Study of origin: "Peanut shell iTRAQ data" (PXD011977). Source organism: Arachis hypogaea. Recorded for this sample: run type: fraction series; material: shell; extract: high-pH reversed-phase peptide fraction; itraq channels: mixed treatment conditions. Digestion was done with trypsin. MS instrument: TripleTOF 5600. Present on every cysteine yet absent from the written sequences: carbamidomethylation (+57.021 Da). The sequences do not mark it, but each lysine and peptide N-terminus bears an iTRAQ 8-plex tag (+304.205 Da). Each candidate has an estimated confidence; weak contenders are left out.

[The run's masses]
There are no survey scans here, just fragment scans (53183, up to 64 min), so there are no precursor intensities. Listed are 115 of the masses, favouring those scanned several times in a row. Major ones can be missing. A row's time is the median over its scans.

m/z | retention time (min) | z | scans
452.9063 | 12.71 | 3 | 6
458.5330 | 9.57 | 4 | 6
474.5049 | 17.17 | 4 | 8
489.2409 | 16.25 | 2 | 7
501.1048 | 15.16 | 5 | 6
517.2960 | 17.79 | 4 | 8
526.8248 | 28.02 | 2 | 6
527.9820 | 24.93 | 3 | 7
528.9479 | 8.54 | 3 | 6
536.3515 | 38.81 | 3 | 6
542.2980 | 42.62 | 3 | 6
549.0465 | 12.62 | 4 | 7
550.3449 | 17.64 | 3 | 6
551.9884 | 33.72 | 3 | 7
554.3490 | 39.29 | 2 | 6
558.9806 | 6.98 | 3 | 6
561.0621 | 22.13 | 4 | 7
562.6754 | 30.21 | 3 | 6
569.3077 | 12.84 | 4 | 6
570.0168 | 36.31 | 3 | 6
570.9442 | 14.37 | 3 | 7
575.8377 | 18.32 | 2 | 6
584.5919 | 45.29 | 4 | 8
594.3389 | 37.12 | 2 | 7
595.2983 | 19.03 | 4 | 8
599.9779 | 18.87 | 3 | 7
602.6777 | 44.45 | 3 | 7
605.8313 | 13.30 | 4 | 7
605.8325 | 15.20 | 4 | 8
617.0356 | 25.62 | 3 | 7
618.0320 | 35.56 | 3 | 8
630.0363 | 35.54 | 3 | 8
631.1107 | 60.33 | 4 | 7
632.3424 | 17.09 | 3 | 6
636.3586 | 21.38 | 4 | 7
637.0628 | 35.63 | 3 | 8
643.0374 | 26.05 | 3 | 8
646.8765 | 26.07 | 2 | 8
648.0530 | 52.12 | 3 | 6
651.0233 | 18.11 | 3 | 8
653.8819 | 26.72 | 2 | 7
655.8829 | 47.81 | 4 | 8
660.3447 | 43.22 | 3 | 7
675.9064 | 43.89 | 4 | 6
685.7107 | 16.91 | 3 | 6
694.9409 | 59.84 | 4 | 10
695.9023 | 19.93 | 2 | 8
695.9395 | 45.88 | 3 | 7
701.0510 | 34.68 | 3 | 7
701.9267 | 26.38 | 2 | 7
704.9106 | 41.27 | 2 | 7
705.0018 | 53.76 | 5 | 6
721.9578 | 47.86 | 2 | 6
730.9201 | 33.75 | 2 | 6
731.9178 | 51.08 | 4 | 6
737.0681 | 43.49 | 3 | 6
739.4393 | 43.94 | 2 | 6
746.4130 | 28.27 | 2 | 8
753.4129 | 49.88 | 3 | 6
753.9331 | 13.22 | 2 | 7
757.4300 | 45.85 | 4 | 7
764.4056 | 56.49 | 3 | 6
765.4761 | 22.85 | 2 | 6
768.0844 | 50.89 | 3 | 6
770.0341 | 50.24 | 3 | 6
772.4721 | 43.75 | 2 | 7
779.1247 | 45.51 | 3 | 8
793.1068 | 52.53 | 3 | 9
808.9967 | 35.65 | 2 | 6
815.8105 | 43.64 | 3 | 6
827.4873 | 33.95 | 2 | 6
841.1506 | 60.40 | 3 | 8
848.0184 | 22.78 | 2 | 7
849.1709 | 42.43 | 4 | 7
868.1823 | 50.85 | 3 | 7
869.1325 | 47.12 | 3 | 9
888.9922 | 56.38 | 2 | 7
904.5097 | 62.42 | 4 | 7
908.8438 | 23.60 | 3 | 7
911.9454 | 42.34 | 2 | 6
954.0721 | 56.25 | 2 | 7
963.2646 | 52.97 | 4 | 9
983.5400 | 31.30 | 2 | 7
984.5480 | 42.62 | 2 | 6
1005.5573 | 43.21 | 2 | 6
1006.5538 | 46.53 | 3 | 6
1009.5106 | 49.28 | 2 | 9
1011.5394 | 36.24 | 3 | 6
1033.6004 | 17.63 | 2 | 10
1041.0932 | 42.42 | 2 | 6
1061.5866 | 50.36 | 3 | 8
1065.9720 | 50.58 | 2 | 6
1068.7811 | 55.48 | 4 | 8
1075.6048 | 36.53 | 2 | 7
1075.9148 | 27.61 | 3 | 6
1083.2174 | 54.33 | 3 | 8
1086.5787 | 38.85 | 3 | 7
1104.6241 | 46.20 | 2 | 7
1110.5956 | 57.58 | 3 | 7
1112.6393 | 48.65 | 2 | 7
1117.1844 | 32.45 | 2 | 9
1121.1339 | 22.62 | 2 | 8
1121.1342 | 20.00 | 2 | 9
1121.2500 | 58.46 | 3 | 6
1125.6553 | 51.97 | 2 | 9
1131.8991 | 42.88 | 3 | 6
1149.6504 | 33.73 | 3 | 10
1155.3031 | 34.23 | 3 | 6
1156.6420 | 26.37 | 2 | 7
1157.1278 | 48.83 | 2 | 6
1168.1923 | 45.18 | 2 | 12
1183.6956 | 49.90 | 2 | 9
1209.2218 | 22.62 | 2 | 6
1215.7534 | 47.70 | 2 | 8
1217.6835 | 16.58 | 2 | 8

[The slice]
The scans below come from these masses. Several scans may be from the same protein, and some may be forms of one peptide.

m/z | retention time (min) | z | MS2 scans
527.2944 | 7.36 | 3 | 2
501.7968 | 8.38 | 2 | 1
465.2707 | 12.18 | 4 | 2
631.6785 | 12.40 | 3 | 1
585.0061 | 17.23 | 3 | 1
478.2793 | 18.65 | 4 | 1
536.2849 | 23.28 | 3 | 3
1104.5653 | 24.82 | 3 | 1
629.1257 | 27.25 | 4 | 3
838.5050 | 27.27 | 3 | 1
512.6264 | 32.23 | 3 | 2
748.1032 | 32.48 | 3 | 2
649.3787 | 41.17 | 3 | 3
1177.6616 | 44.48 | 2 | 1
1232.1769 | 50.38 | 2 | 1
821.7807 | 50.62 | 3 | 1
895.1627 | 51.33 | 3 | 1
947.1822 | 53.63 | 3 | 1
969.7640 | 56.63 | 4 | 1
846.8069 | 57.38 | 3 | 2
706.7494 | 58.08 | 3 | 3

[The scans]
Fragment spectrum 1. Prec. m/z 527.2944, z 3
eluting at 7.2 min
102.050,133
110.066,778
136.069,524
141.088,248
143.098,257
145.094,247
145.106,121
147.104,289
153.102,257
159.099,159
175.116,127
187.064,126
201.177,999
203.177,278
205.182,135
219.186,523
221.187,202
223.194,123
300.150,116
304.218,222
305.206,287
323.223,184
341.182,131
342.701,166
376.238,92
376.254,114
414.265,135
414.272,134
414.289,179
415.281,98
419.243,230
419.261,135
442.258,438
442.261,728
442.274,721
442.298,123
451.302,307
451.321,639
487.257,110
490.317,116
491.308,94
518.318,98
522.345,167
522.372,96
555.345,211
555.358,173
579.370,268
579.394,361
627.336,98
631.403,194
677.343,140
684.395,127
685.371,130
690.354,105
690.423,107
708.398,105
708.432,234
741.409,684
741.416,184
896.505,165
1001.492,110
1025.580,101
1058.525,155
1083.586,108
Top hit: HLEGMEGAK
Probability correct: 99%
Peak identities: 451.321 y1, 579.370 y3, 708.432 y4, 442.274 b1, 555.358 b2, 684.395 b3, 342.701 b3(2+), 741.416 b4, 1001.492 b6, 1058.525 b7, 414.272 a1

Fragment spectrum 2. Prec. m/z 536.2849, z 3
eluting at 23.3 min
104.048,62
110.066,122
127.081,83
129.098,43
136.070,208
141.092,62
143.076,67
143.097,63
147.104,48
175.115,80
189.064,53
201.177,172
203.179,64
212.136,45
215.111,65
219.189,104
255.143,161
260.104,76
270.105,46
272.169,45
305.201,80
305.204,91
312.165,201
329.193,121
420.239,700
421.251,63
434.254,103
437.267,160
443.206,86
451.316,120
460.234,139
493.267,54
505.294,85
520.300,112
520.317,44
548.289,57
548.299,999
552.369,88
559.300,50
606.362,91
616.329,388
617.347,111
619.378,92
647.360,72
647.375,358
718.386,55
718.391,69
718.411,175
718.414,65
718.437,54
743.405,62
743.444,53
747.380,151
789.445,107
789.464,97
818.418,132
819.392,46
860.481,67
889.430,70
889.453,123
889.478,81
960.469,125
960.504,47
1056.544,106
Top hit: DQVAAAMGVMGPR
Probability correct: 99%
Peak identities: 175.115 y1, 272.169 y2, 329.193 y3, 460.234 y4, 559.300 y5, 616.329 y6, 889.430 y9, 960.469 y10, 420.239 b1, 548.299 b2, 647.360 b3, 718.411 b4, 789.445 b5, 860.481 b6, 255.143 y2-NH3, 312.165 y3-NH3, 443.206 y4-NH3, 520.300 a2, 619.378 a3, 260.104 internal AMG

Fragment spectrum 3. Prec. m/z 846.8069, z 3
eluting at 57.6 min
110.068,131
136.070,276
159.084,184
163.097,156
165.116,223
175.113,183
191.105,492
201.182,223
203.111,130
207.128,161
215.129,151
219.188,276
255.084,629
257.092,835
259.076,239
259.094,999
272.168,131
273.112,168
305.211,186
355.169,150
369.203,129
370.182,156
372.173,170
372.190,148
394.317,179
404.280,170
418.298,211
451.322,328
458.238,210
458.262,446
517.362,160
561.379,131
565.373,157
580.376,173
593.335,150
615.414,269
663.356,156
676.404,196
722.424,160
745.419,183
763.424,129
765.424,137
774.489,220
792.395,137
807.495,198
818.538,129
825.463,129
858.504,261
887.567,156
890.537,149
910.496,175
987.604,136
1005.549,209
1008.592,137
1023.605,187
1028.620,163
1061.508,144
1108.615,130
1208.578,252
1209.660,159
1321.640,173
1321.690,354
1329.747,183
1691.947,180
Top hit: IFVHGLGWDTTAETLISAFR
Probability correct: 90%
Peak identities: 593.335 y5, 1108.615 y10, 1209.660 y11, 418.298 b1, 565.373 b2, 858.504 b5, 1028.620 b7, 1329.747 b9

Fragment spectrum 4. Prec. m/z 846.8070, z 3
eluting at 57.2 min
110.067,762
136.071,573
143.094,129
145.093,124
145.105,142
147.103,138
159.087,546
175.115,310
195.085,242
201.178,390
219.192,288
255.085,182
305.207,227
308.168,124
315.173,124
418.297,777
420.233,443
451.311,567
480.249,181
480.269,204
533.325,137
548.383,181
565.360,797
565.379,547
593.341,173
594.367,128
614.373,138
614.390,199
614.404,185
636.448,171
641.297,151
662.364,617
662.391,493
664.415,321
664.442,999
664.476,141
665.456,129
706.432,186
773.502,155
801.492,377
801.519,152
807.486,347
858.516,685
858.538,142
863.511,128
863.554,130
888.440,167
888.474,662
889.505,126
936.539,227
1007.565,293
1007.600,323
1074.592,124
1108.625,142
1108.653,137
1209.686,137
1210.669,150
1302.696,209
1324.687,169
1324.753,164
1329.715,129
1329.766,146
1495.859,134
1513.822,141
Same precursor as scan 3 and at about the same time. Recurring here: that scan's b1, b2, b5 and y5.
Top hit: IFVHGLGWDTTAETLISAFR
Probability correct: 99%
Peak identities: 480.249 y4, 593.341 y5, 706.432 y6, 807.486 y7, 1007.565 y9, 1324.687 y12, 418.297 b1, 565.360 b2, 664.442 b3, 801.492 b4, 858.516 b5, 1329.715 b9, 1513.822 b11-H2O, 636.448 a3, 773.502 a4

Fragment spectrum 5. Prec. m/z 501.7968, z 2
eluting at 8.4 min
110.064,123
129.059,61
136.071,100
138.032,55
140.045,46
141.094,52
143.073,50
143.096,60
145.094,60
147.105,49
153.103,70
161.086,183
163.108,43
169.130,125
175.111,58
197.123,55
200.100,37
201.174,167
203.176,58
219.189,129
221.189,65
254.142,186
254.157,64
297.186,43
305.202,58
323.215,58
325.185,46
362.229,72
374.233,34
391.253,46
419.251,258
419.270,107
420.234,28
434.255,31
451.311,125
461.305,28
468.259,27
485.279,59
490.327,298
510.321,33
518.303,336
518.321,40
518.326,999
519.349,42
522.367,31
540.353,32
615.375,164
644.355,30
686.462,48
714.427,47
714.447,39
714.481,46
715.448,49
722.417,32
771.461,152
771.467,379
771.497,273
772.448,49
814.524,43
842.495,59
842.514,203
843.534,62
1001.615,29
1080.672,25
Top hit: GGVPVGAAA
Probability correct: 99%
Peak identities: 485.279 y6, 362.229 b1, 419.251 b2, 518.326 b3, 615.375 b4, 714.447 b5, 771.467 b6, 842.495 b7, 391.253 a2, 490.327 a3, 325.185 internal PVGA

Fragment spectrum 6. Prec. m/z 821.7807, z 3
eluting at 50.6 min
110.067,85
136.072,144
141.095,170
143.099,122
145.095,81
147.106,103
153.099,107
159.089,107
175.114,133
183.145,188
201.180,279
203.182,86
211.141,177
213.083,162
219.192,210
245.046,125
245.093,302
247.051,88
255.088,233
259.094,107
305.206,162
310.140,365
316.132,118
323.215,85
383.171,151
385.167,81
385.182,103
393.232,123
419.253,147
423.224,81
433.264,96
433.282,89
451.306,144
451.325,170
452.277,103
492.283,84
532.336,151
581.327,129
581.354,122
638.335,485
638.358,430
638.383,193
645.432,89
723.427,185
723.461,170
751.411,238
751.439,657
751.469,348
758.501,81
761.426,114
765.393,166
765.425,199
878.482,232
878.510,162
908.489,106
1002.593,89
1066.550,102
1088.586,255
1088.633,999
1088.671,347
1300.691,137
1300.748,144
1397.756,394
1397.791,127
Top hit: FEGIPM[Oxidation]APPDPILGVSEAFR
Probability correct: 90%
Peak identities: 393.232 y3, 765.393 y7, 878.482 y8, 1088.633 y10, 1300.691 y12, 1397.756 y13, 452.277 b1, 581.327 b2, 638.335 b3, 751.439 b4, 1066.550 b7, 310.140 internal PPD, 316.132 internal PM[Oxidation]A, 423.224 internal PDPI

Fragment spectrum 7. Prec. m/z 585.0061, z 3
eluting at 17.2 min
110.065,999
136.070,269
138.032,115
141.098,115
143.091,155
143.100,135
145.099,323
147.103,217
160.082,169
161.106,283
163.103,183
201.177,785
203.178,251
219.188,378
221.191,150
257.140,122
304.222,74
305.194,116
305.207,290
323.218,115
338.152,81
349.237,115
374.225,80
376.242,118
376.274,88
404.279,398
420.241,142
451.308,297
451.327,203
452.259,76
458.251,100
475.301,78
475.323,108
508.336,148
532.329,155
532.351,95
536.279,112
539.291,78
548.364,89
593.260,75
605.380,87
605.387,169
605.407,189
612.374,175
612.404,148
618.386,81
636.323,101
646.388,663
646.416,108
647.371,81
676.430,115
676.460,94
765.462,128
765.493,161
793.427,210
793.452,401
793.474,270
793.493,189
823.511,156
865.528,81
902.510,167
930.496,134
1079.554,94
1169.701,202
Top hit: VAGNFHFAPGK
Probability correct: 99%
Peak identities: 451.327 y1, 508.336 y2, 605.387 y3, 676.430 y4, 823.511 y5, 404.279 b1, 475.323 b2, 532.329 b3, 646.388 b4, 793.452 b5, 930.496 b6, 539.291 b7(2+), 618.386 a4, 902.510 a6

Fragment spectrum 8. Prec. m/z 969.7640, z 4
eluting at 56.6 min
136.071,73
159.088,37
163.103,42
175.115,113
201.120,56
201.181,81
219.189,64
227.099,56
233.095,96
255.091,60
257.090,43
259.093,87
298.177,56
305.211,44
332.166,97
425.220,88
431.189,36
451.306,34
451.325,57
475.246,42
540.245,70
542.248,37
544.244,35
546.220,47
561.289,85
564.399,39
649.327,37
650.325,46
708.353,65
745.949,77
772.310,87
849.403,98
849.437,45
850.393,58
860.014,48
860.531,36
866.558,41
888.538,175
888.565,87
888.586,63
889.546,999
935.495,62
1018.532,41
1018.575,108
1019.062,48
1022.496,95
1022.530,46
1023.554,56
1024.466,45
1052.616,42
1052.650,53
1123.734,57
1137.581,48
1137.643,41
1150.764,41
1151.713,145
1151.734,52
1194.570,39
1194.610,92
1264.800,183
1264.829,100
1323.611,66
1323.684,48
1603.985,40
Top hit: KEWVLPEIDSDDIVSAFEGN[Deamidated]SNLFWAER
Probability correct: 85%
Peak identities: 561.289 y4, 708.353 y5, 935.495 y7, 1022.496 y8, 1194.570 y10, 1323.611 y11, 866.558 b2, 1052.650 b3, 1151.713 b4, 1264.800 b5, 745.949 b7(2+), 1603.985 b8, 860.014 b9(2+), 1018.532 b12(2+), 544.244 y4-NH3

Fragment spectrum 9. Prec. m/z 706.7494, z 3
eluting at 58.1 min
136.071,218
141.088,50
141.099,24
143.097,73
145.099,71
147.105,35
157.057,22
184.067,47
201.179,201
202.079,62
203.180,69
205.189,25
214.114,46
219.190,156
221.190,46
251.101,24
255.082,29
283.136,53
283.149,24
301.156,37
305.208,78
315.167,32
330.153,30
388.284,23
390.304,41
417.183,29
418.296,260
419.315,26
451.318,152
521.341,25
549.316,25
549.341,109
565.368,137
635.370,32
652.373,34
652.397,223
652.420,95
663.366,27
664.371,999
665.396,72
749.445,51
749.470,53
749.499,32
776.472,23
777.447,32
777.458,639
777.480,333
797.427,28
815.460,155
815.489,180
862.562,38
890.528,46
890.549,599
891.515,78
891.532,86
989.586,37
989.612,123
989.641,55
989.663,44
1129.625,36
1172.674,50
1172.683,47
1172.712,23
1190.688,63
Top hit: LMDLIVNSLYSNK
Probability correct: 99%
Peak identities: 451.318 y1, 565.368 y2, 652.397 y3, 815.460 y4, 1129.625 y7, 418.296 b1, 549.341 b2, 664.371 b3, 777.447 b4, 890.528 b5, 989.612 b6, 1190.688 b8, 635.370 y3-NH3, 1172.674 b8-H2O, 390.304 a1, 521.341 a2, 315.167 internal NSL

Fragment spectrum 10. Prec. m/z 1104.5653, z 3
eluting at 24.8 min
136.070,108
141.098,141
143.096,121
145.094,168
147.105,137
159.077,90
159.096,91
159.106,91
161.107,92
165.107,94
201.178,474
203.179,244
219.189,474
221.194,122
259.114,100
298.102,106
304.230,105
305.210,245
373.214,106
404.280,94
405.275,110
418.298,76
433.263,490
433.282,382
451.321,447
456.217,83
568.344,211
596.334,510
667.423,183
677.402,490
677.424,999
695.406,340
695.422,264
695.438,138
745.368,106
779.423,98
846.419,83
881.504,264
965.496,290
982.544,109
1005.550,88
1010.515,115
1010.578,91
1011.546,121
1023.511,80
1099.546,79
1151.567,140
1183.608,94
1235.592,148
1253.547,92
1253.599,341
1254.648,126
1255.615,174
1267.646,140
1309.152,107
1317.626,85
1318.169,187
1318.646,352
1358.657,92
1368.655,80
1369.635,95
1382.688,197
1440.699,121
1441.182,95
Top hit: QYVWEGEANASSYTIREETDPEK at M+1
Probability correct: 75%
Alternatives: QYVWEGEAN[Deamidated]ASSYTIREETDPEK (prob. 10%)
The extra dalton could be deamidation or an isotope peak.
Peak identities under the best match: 451.321 y1, 677.424 y3, 1151.567 y7, 965.496 y14(2+), 433.263 b1, 596.334 b2, 695.406 b3, 881.504 b4, 1010.515 b5, 1267.646 b8, 1317.626 b20(2+), 677.402 b3-H2O, 405.275 a1, 568.344 a2, 667.423 a3

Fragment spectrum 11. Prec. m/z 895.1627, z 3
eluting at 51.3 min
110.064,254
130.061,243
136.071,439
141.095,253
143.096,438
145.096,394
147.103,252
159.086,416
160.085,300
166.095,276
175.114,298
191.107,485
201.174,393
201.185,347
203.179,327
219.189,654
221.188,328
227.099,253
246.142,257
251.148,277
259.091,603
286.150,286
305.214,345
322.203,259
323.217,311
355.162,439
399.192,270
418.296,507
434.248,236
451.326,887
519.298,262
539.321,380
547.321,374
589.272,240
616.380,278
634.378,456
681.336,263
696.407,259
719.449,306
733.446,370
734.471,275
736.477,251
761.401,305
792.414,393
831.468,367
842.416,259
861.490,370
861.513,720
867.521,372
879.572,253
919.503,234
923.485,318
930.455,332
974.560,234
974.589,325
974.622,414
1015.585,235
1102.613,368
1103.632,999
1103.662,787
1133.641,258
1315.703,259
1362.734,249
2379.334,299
Top hit: IESVQLEPEQTWTAVQHLSIA
Probability correct: 90%
Peak identities: 418.296 b1, 634.378 b3, 733.446 b4, 861.490 b5, 974.589 b6, 1103.632 b7, 305.214 intact tag

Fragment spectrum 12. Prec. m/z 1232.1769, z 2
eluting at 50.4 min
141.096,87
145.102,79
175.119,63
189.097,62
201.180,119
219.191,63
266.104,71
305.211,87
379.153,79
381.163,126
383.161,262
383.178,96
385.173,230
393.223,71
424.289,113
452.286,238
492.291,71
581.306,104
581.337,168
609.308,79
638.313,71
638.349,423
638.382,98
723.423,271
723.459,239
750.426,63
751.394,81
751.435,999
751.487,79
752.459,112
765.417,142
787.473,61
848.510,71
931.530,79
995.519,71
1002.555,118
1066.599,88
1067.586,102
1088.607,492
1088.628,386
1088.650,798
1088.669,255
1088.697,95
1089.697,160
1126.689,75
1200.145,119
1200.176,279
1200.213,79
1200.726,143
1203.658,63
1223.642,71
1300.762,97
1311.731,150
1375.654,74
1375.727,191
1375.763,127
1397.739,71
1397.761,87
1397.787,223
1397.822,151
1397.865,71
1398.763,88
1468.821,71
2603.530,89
Same neutral mass as scan 6, in a different charge state and at about the same time. Recurring here: that scan's b1, b3, b4, y3 and y13.
Top hit: FEGIPM[Oxidation]APPDPILGVSEAFR
Probability correct: 99%
Peak identities: 175.119 y1, 393.223 y3, 609.308 y5, 1088.607 y10, 1203.658 y11, 1397.739 y13, 452.286 b1, 638.349 b3, 751.435 b4, 995.519 b6, 1002.555 b7-CH4SO, 424.289 a1, 1223.642 p-NH3(2+)

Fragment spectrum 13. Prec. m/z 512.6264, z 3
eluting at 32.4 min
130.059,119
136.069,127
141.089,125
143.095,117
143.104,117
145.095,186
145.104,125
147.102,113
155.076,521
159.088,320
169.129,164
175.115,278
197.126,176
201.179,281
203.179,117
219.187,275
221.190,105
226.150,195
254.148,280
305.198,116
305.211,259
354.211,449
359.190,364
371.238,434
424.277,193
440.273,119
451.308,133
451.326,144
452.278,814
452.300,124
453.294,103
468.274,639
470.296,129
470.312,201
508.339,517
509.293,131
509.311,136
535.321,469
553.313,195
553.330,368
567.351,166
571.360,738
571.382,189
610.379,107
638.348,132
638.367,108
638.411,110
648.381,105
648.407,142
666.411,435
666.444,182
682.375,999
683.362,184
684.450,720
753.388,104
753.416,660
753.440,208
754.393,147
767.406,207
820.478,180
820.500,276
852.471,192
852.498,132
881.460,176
Top hit: FWENFGK
Probability correct: 90%
Peak identities: 451.326 y1, 508.339 y2, 452.278 b1, 638.367 b2, 767.406 b3, 881.460 b4, 610.379 a2
Another precursor seems to contribute: YVDAVLTVPVR, 3+, precursor 512.64. Ions: 470.312 y4, 567.351 b2, 571.360 y5, 682.375 b3, 684.450 y6, 753.416 b4

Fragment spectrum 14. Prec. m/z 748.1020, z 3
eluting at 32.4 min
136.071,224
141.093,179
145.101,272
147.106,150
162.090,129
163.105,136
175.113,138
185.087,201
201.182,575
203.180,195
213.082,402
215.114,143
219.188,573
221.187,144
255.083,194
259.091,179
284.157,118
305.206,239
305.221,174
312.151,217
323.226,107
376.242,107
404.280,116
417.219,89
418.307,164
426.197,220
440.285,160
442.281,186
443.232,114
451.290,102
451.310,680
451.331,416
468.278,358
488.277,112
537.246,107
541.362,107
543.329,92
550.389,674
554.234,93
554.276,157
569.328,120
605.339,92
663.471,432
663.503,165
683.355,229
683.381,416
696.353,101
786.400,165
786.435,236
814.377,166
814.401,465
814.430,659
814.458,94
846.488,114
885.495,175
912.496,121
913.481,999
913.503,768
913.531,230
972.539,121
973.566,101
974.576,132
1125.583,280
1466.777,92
Top hit: YTGGMVPDVNQIIVK
Probability correct: 99%
Peak identities: 451.310 y1, 550.389 y2, 663.471 y3, 468.278 b1, 569.328 b2, 683.355 b4, 814.401 b5, 913.481 b6, 440.285 a1, 426.197 internal PDVN

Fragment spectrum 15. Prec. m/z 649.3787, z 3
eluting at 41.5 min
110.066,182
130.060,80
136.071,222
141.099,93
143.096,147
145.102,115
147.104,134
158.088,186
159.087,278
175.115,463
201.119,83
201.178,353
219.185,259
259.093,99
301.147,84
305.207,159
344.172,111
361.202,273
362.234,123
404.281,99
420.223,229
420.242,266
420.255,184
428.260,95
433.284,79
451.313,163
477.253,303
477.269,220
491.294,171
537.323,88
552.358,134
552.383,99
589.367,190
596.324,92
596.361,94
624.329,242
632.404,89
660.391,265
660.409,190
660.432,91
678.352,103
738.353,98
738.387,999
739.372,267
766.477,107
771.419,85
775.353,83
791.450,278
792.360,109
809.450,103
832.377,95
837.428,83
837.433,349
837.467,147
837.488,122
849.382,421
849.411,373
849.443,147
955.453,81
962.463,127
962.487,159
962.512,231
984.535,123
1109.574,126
Top hit: GAVGAMLVYDITK
Probability correct: 90%
Peak identities: 451.313 y1, 552.358 y2, 362.234 b1, 589.367 b4, 660.391 b5, 791.450 b6, 632.404 a5

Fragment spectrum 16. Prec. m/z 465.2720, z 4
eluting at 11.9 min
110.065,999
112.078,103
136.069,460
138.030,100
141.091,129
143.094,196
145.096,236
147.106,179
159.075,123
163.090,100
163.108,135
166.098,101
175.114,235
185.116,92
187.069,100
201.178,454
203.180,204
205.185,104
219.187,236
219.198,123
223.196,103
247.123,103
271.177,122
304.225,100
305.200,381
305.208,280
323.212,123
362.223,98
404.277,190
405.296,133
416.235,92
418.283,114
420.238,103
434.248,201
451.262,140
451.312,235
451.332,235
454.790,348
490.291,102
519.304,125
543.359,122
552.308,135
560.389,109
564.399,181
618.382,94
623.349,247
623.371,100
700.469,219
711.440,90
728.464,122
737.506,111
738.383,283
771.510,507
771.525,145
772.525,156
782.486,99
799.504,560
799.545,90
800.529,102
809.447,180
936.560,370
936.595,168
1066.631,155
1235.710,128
Top hit: VRPAAHLADATYIR
Probability correct: 99%
Peak identities: 175.114 y1, 451.262 y3, 552.308 y4, 623.349 y5, 738.383 y6, 404.277 b1, 560.389 b2, 728.464 b4, 799.504 b5, 936.560 b6, 1235.710 b9, 271.177 y2-NH3, 543.359 b2-NH3, 711.440 b4-NH3, 782.486 b5-NH3, 700.469 a4, 771.510 a5, 305.208 intact tag

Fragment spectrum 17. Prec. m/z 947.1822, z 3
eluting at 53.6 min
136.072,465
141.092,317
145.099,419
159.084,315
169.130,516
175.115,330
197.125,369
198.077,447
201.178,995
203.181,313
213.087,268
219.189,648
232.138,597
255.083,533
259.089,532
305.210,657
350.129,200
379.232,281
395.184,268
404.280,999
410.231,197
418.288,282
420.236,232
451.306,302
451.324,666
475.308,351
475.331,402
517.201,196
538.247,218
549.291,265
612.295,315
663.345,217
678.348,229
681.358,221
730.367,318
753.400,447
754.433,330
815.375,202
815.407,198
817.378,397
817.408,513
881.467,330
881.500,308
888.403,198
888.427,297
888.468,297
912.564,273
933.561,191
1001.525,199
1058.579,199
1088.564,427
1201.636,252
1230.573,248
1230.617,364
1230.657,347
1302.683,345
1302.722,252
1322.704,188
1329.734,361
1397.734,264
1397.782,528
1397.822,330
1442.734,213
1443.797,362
Top hit: VAYN[Deamidated]QFSDVIPVISLAGINDADGR
Probability correct: 90%
Peak identities: 232.138 y2, 817.378 y8, 888.427 y9, 1201.636 y12, 1397.734 y14, 404.280 b1, 753.400 b4, 881.467 b5, 1230.573 b8, 1442.734 b10, 305.210 intact tag

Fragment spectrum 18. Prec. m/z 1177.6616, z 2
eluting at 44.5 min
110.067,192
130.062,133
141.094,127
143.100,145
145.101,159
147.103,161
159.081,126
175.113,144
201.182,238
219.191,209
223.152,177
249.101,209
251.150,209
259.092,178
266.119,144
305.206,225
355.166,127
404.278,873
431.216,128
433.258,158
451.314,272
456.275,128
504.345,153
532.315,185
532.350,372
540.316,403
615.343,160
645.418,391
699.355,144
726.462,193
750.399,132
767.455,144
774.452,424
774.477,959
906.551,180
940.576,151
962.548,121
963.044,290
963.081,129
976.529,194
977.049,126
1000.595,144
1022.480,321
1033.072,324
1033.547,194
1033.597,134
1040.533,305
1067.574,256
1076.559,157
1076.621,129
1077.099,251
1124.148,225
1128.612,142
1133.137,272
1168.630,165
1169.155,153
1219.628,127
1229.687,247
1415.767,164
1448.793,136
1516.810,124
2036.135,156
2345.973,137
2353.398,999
Relative to scan 11, this peptide measures about 329.16 Da lighter. Moved by the same mass: scan 11's b4 to 404.278 (b1 here), b6 to 645.418 (b3 here), b7 to 774.477 (b4 here).
Top hit: VQLEPEQTWTAVQHLSIA
Probability correct: 99%
Peak identities: 540.316 y5, 767.455 y7, 404.278 b1, 532.350 b2, 645.418 b3, 774.477 b4, 1000.595 b6, 1128.612 b7, 1229.687 b8, 1415.767 b9, 1516.810 b10, 976.529 b14(2+), 1033.072 b15(2+), 1076.559 b16(2+), 1133.137 b17(2+), 1067.574 b16-H2O(2+), 504.345 a2, 1168.630 p-H2O(2+), 1169.155 p-NH3(2+), 355.166 internal PEQ

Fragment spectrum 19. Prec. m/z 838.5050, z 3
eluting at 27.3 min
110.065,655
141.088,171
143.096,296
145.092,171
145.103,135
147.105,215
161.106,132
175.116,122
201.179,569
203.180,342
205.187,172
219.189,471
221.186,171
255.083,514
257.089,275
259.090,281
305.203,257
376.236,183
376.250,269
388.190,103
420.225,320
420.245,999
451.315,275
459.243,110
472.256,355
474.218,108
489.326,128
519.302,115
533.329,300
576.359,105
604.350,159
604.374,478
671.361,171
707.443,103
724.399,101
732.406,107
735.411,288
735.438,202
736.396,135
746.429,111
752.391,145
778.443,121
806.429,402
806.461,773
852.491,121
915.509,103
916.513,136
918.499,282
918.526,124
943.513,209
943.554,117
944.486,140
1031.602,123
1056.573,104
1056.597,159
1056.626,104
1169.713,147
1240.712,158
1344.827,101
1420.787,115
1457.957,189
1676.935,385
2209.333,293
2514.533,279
Top hit: DIAMAHILAFENKK
Probability correct: 99%
Peak identities: 451.315 y1, 1344.827 y6, 420.245 b1, 533.329 b2, 604.350 b3, 735.411 b4, 806.429 b5, 943.513 b6, 472.256 b6(2+), 1056.573 b7, 1240.712 b9, 576.359 a3, 915.509 a6

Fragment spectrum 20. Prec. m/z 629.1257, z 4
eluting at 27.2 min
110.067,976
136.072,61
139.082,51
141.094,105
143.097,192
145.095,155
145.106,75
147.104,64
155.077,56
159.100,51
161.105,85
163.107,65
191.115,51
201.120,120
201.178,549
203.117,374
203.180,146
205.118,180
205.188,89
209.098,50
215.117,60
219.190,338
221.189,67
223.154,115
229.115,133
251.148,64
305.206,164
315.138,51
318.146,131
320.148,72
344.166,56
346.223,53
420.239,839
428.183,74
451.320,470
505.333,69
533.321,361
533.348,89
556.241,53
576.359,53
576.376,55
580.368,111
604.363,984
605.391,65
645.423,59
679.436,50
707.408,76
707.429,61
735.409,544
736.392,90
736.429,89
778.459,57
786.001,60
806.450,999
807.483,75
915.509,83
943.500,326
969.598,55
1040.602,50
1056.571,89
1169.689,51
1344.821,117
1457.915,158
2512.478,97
The same neutral mass as scan 19, in a different charge state and at about the same time. The peaks in common include scan 19's b1, b2, b3, b4, b6, b7, y1 and y6.
Top hit: DIAMAHILAFENKK
Probability correct: 99%
Peak identities: 451.320 y1, 1344.821 y6, 1457.915 y7, 786.001 y8(2+), 420.239 b1, 533.321 b2, 604.363 b3, 735.409 b4, 806.450 b5, 943.500 b6, 1056.571 b7, 505.333 a2, 576.359 a3, 707.408 a4, 915.509 a6

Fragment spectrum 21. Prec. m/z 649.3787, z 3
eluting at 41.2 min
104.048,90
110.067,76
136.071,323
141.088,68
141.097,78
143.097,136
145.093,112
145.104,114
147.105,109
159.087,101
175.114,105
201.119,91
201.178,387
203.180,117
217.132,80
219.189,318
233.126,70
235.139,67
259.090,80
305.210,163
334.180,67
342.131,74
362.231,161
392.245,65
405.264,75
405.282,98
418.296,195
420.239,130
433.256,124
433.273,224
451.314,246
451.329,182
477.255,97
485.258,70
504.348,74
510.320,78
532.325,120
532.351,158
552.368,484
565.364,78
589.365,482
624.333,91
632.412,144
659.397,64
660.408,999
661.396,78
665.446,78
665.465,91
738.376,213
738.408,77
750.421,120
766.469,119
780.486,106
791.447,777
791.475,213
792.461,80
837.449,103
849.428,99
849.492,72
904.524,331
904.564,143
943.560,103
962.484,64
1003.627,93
The same precursor as scan 15 and at about the same time. The peaks in common include that scan's b1, b4, b6, y1 and y2.
Top hit: GAVGAMLVYDITK
Probability correct: 99%
Peak identities: 451.314 y1, 552.368 y2, 665.446 y3, 780.486 y4, 362.231 b1, 433.273 b2, 589.365 b4, 660.408 b5, 791.447 b6, 904.524 b7, 405.282 a2, 504.348 a3

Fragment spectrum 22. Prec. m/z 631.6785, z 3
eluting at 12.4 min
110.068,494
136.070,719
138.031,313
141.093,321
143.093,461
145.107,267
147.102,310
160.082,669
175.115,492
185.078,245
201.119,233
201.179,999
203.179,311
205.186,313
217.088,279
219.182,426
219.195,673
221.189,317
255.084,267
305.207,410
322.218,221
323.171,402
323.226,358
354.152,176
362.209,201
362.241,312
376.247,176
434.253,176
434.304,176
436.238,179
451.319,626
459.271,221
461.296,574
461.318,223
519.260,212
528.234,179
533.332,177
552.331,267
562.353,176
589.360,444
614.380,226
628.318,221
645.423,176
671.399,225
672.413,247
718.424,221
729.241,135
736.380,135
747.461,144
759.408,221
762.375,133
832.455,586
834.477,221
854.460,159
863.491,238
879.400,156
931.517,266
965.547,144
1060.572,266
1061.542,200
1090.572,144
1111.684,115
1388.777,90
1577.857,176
Top hit: GVQENVQYGYK
Probability correct: 99%
Peak identities: 451.319 y1, 614.380 y2, 671.399 y3, 834.477 y4, 362.241 b1, 461.296 b2, 589.360 b3, 832.455 b5, 931.517 b6

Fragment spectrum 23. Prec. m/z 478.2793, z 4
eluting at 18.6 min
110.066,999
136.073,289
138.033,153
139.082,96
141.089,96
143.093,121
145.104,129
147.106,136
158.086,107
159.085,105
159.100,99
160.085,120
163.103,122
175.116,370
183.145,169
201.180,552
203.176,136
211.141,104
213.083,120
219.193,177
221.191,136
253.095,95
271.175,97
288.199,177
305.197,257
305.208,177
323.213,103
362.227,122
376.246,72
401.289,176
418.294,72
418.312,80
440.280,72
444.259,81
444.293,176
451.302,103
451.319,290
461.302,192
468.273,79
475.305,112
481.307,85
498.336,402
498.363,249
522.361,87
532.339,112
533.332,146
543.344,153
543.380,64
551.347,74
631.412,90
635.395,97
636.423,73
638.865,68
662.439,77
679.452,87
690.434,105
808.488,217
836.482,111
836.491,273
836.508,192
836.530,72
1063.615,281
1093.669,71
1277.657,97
Top hit: RVFEINPDHPIIR
Probability correct: 99%
Peak identities: 175.116 y1, 288.199 y2, 401.289 y3, 498.336 y4, 635.395 y5, 461.302 b1, 836.491 b4, 1063.615 b6, 271.175 y2-NH3, 481.307 y4-NH3, 543.344 b2-NH3, 690.434 b3-NH3, 679.452 a3, 808.488 a4, 305.208 intact tag

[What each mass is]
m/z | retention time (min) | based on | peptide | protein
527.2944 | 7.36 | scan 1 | HLEGMEGAK | NAD-dependent epimerase/dehydratase domain-containing protein (A0A445EVS5)
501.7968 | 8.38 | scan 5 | GGVPVGAAA | Sedoheptulose-1,7-bisphosphatase, chloroplastic (A0A445C7I8)
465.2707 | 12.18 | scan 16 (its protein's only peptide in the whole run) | VRPAAHLADATYIR | Tyrosinase copper-binding domain-containing protein (A0A444WYG1) (rests on one peptide)
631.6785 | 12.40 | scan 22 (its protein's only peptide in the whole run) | GVQENVQYGYK | Amino acid transporter transmembrane domain-containing protein (A0A445B1V2) (rests on one peptide)
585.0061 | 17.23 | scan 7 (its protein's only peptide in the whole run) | VAGNFHFAPGK | Endoplasmic reticulum-Golgi intermediate compartment protein (A0A445CE87) (rests on one peptide)
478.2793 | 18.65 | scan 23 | RVFEINPDHPIIR | Uncharacterized protein (A0A445C2U4)
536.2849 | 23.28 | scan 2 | DQVAAAMGVMGPR | Sedoheptulose-1,7-bisphosphatase, chloroplastic (A0A445C7I8)
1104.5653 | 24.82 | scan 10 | QYVWEGEANASSYTIREETDPEK at M+1 (uncertain) | Uncharacterized protein (A0A445C2U4)
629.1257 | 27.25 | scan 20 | DIAMAHILAFENKK | NAD-dependent epimerase/dehydratase domain-containing protein (A0A445EVS5)
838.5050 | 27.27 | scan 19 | DIAMAHILAFENKK | NAD-dependent epimerase/dehydratase domain-containing protein (A0A445EVS5)
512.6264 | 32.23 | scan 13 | FWENFGK | Uncharacterized protein (A0A445C2U4)
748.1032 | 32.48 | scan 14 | YTGGMVPDVNQIIVK | Sedoheptulose-1,7-bisphosphatase, chloroplastic (A0A445C7I8)
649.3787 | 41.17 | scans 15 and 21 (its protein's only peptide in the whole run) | GAVGAMLVYDITK | Ras-related protein (A0A445DMY3) (rests on one peptide)
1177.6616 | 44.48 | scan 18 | VQLEPEQTWTAVQHLSIA | glucose-6-phosphate 1-epimerase (A0A444WRX1)
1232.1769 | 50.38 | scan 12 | FEGIPM[Oxidation]APPDPILGVSEAFR | Aspartate aminotransferase (A0A445CWF5)
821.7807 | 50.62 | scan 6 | FEGIPM[Oxidation]APPDPILGVSEAFR | Aspartate aminotransferase (A0A445CWF5)
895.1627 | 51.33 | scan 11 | IESVQLEPEQTWTAVQHLSIA | glucose-6-phosphate 1-epimerase (A0A444WRX1)
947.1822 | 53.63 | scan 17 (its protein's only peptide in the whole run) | VAYN[Deamidated]QFSDVIPVISLAGINDADGR | Naringenin,2-oxoglutarate 3-dioxygenase (A0A445EUG6) (rests on one peptide)
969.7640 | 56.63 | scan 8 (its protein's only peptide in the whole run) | KEWVLPEIDSDDIVSAFEGN[Deamidated]SNLFWAER | threonine synthase (A0A444Y8N8) (rests on one peptide)
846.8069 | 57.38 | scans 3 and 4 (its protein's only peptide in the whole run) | IFVHGLGWDTTAETLISAFR | RRM domain-containing protein (A0A444YQM0) (rests on one peptide)
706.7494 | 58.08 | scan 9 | LMDLIVNSLYSNK | Uncharacterized protein (A0A445C2U4)

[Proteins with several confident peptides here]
- Scans 1, 19 and 20: 2 peptides of NAD-dependent epimerase/dehydratase domain-containing protein (Ahy_A01g004331, A0A445EVS5). These scans cover residues 44-52 and 228-241 of its 319 residues.
- Scans 2, 5 and 14: 3 peptides of Sedoheptulose-1,7-bisphosphatase, chloroplastic (Ahy_A07g032659, A0A445C7I8). These scans cover residues 276-288, 357-371 and 452-460 of its 460 residues.
- Scans 9, 10, 13 and 23: 4 peptides of Uncharacterized protein (Ahy_A07g031073, A0A445C2U4). These scans cover residues 97-109, 232-254, 494-500 and 687-699 of its 789 residues.
- Scans 11 and 18: 2 peptides of glucose-6-phosphate 1-epimerase (Ahy_Scaffold1g106747, A0A444WRX1). These scans cover residues 293-313 of its 313 residues.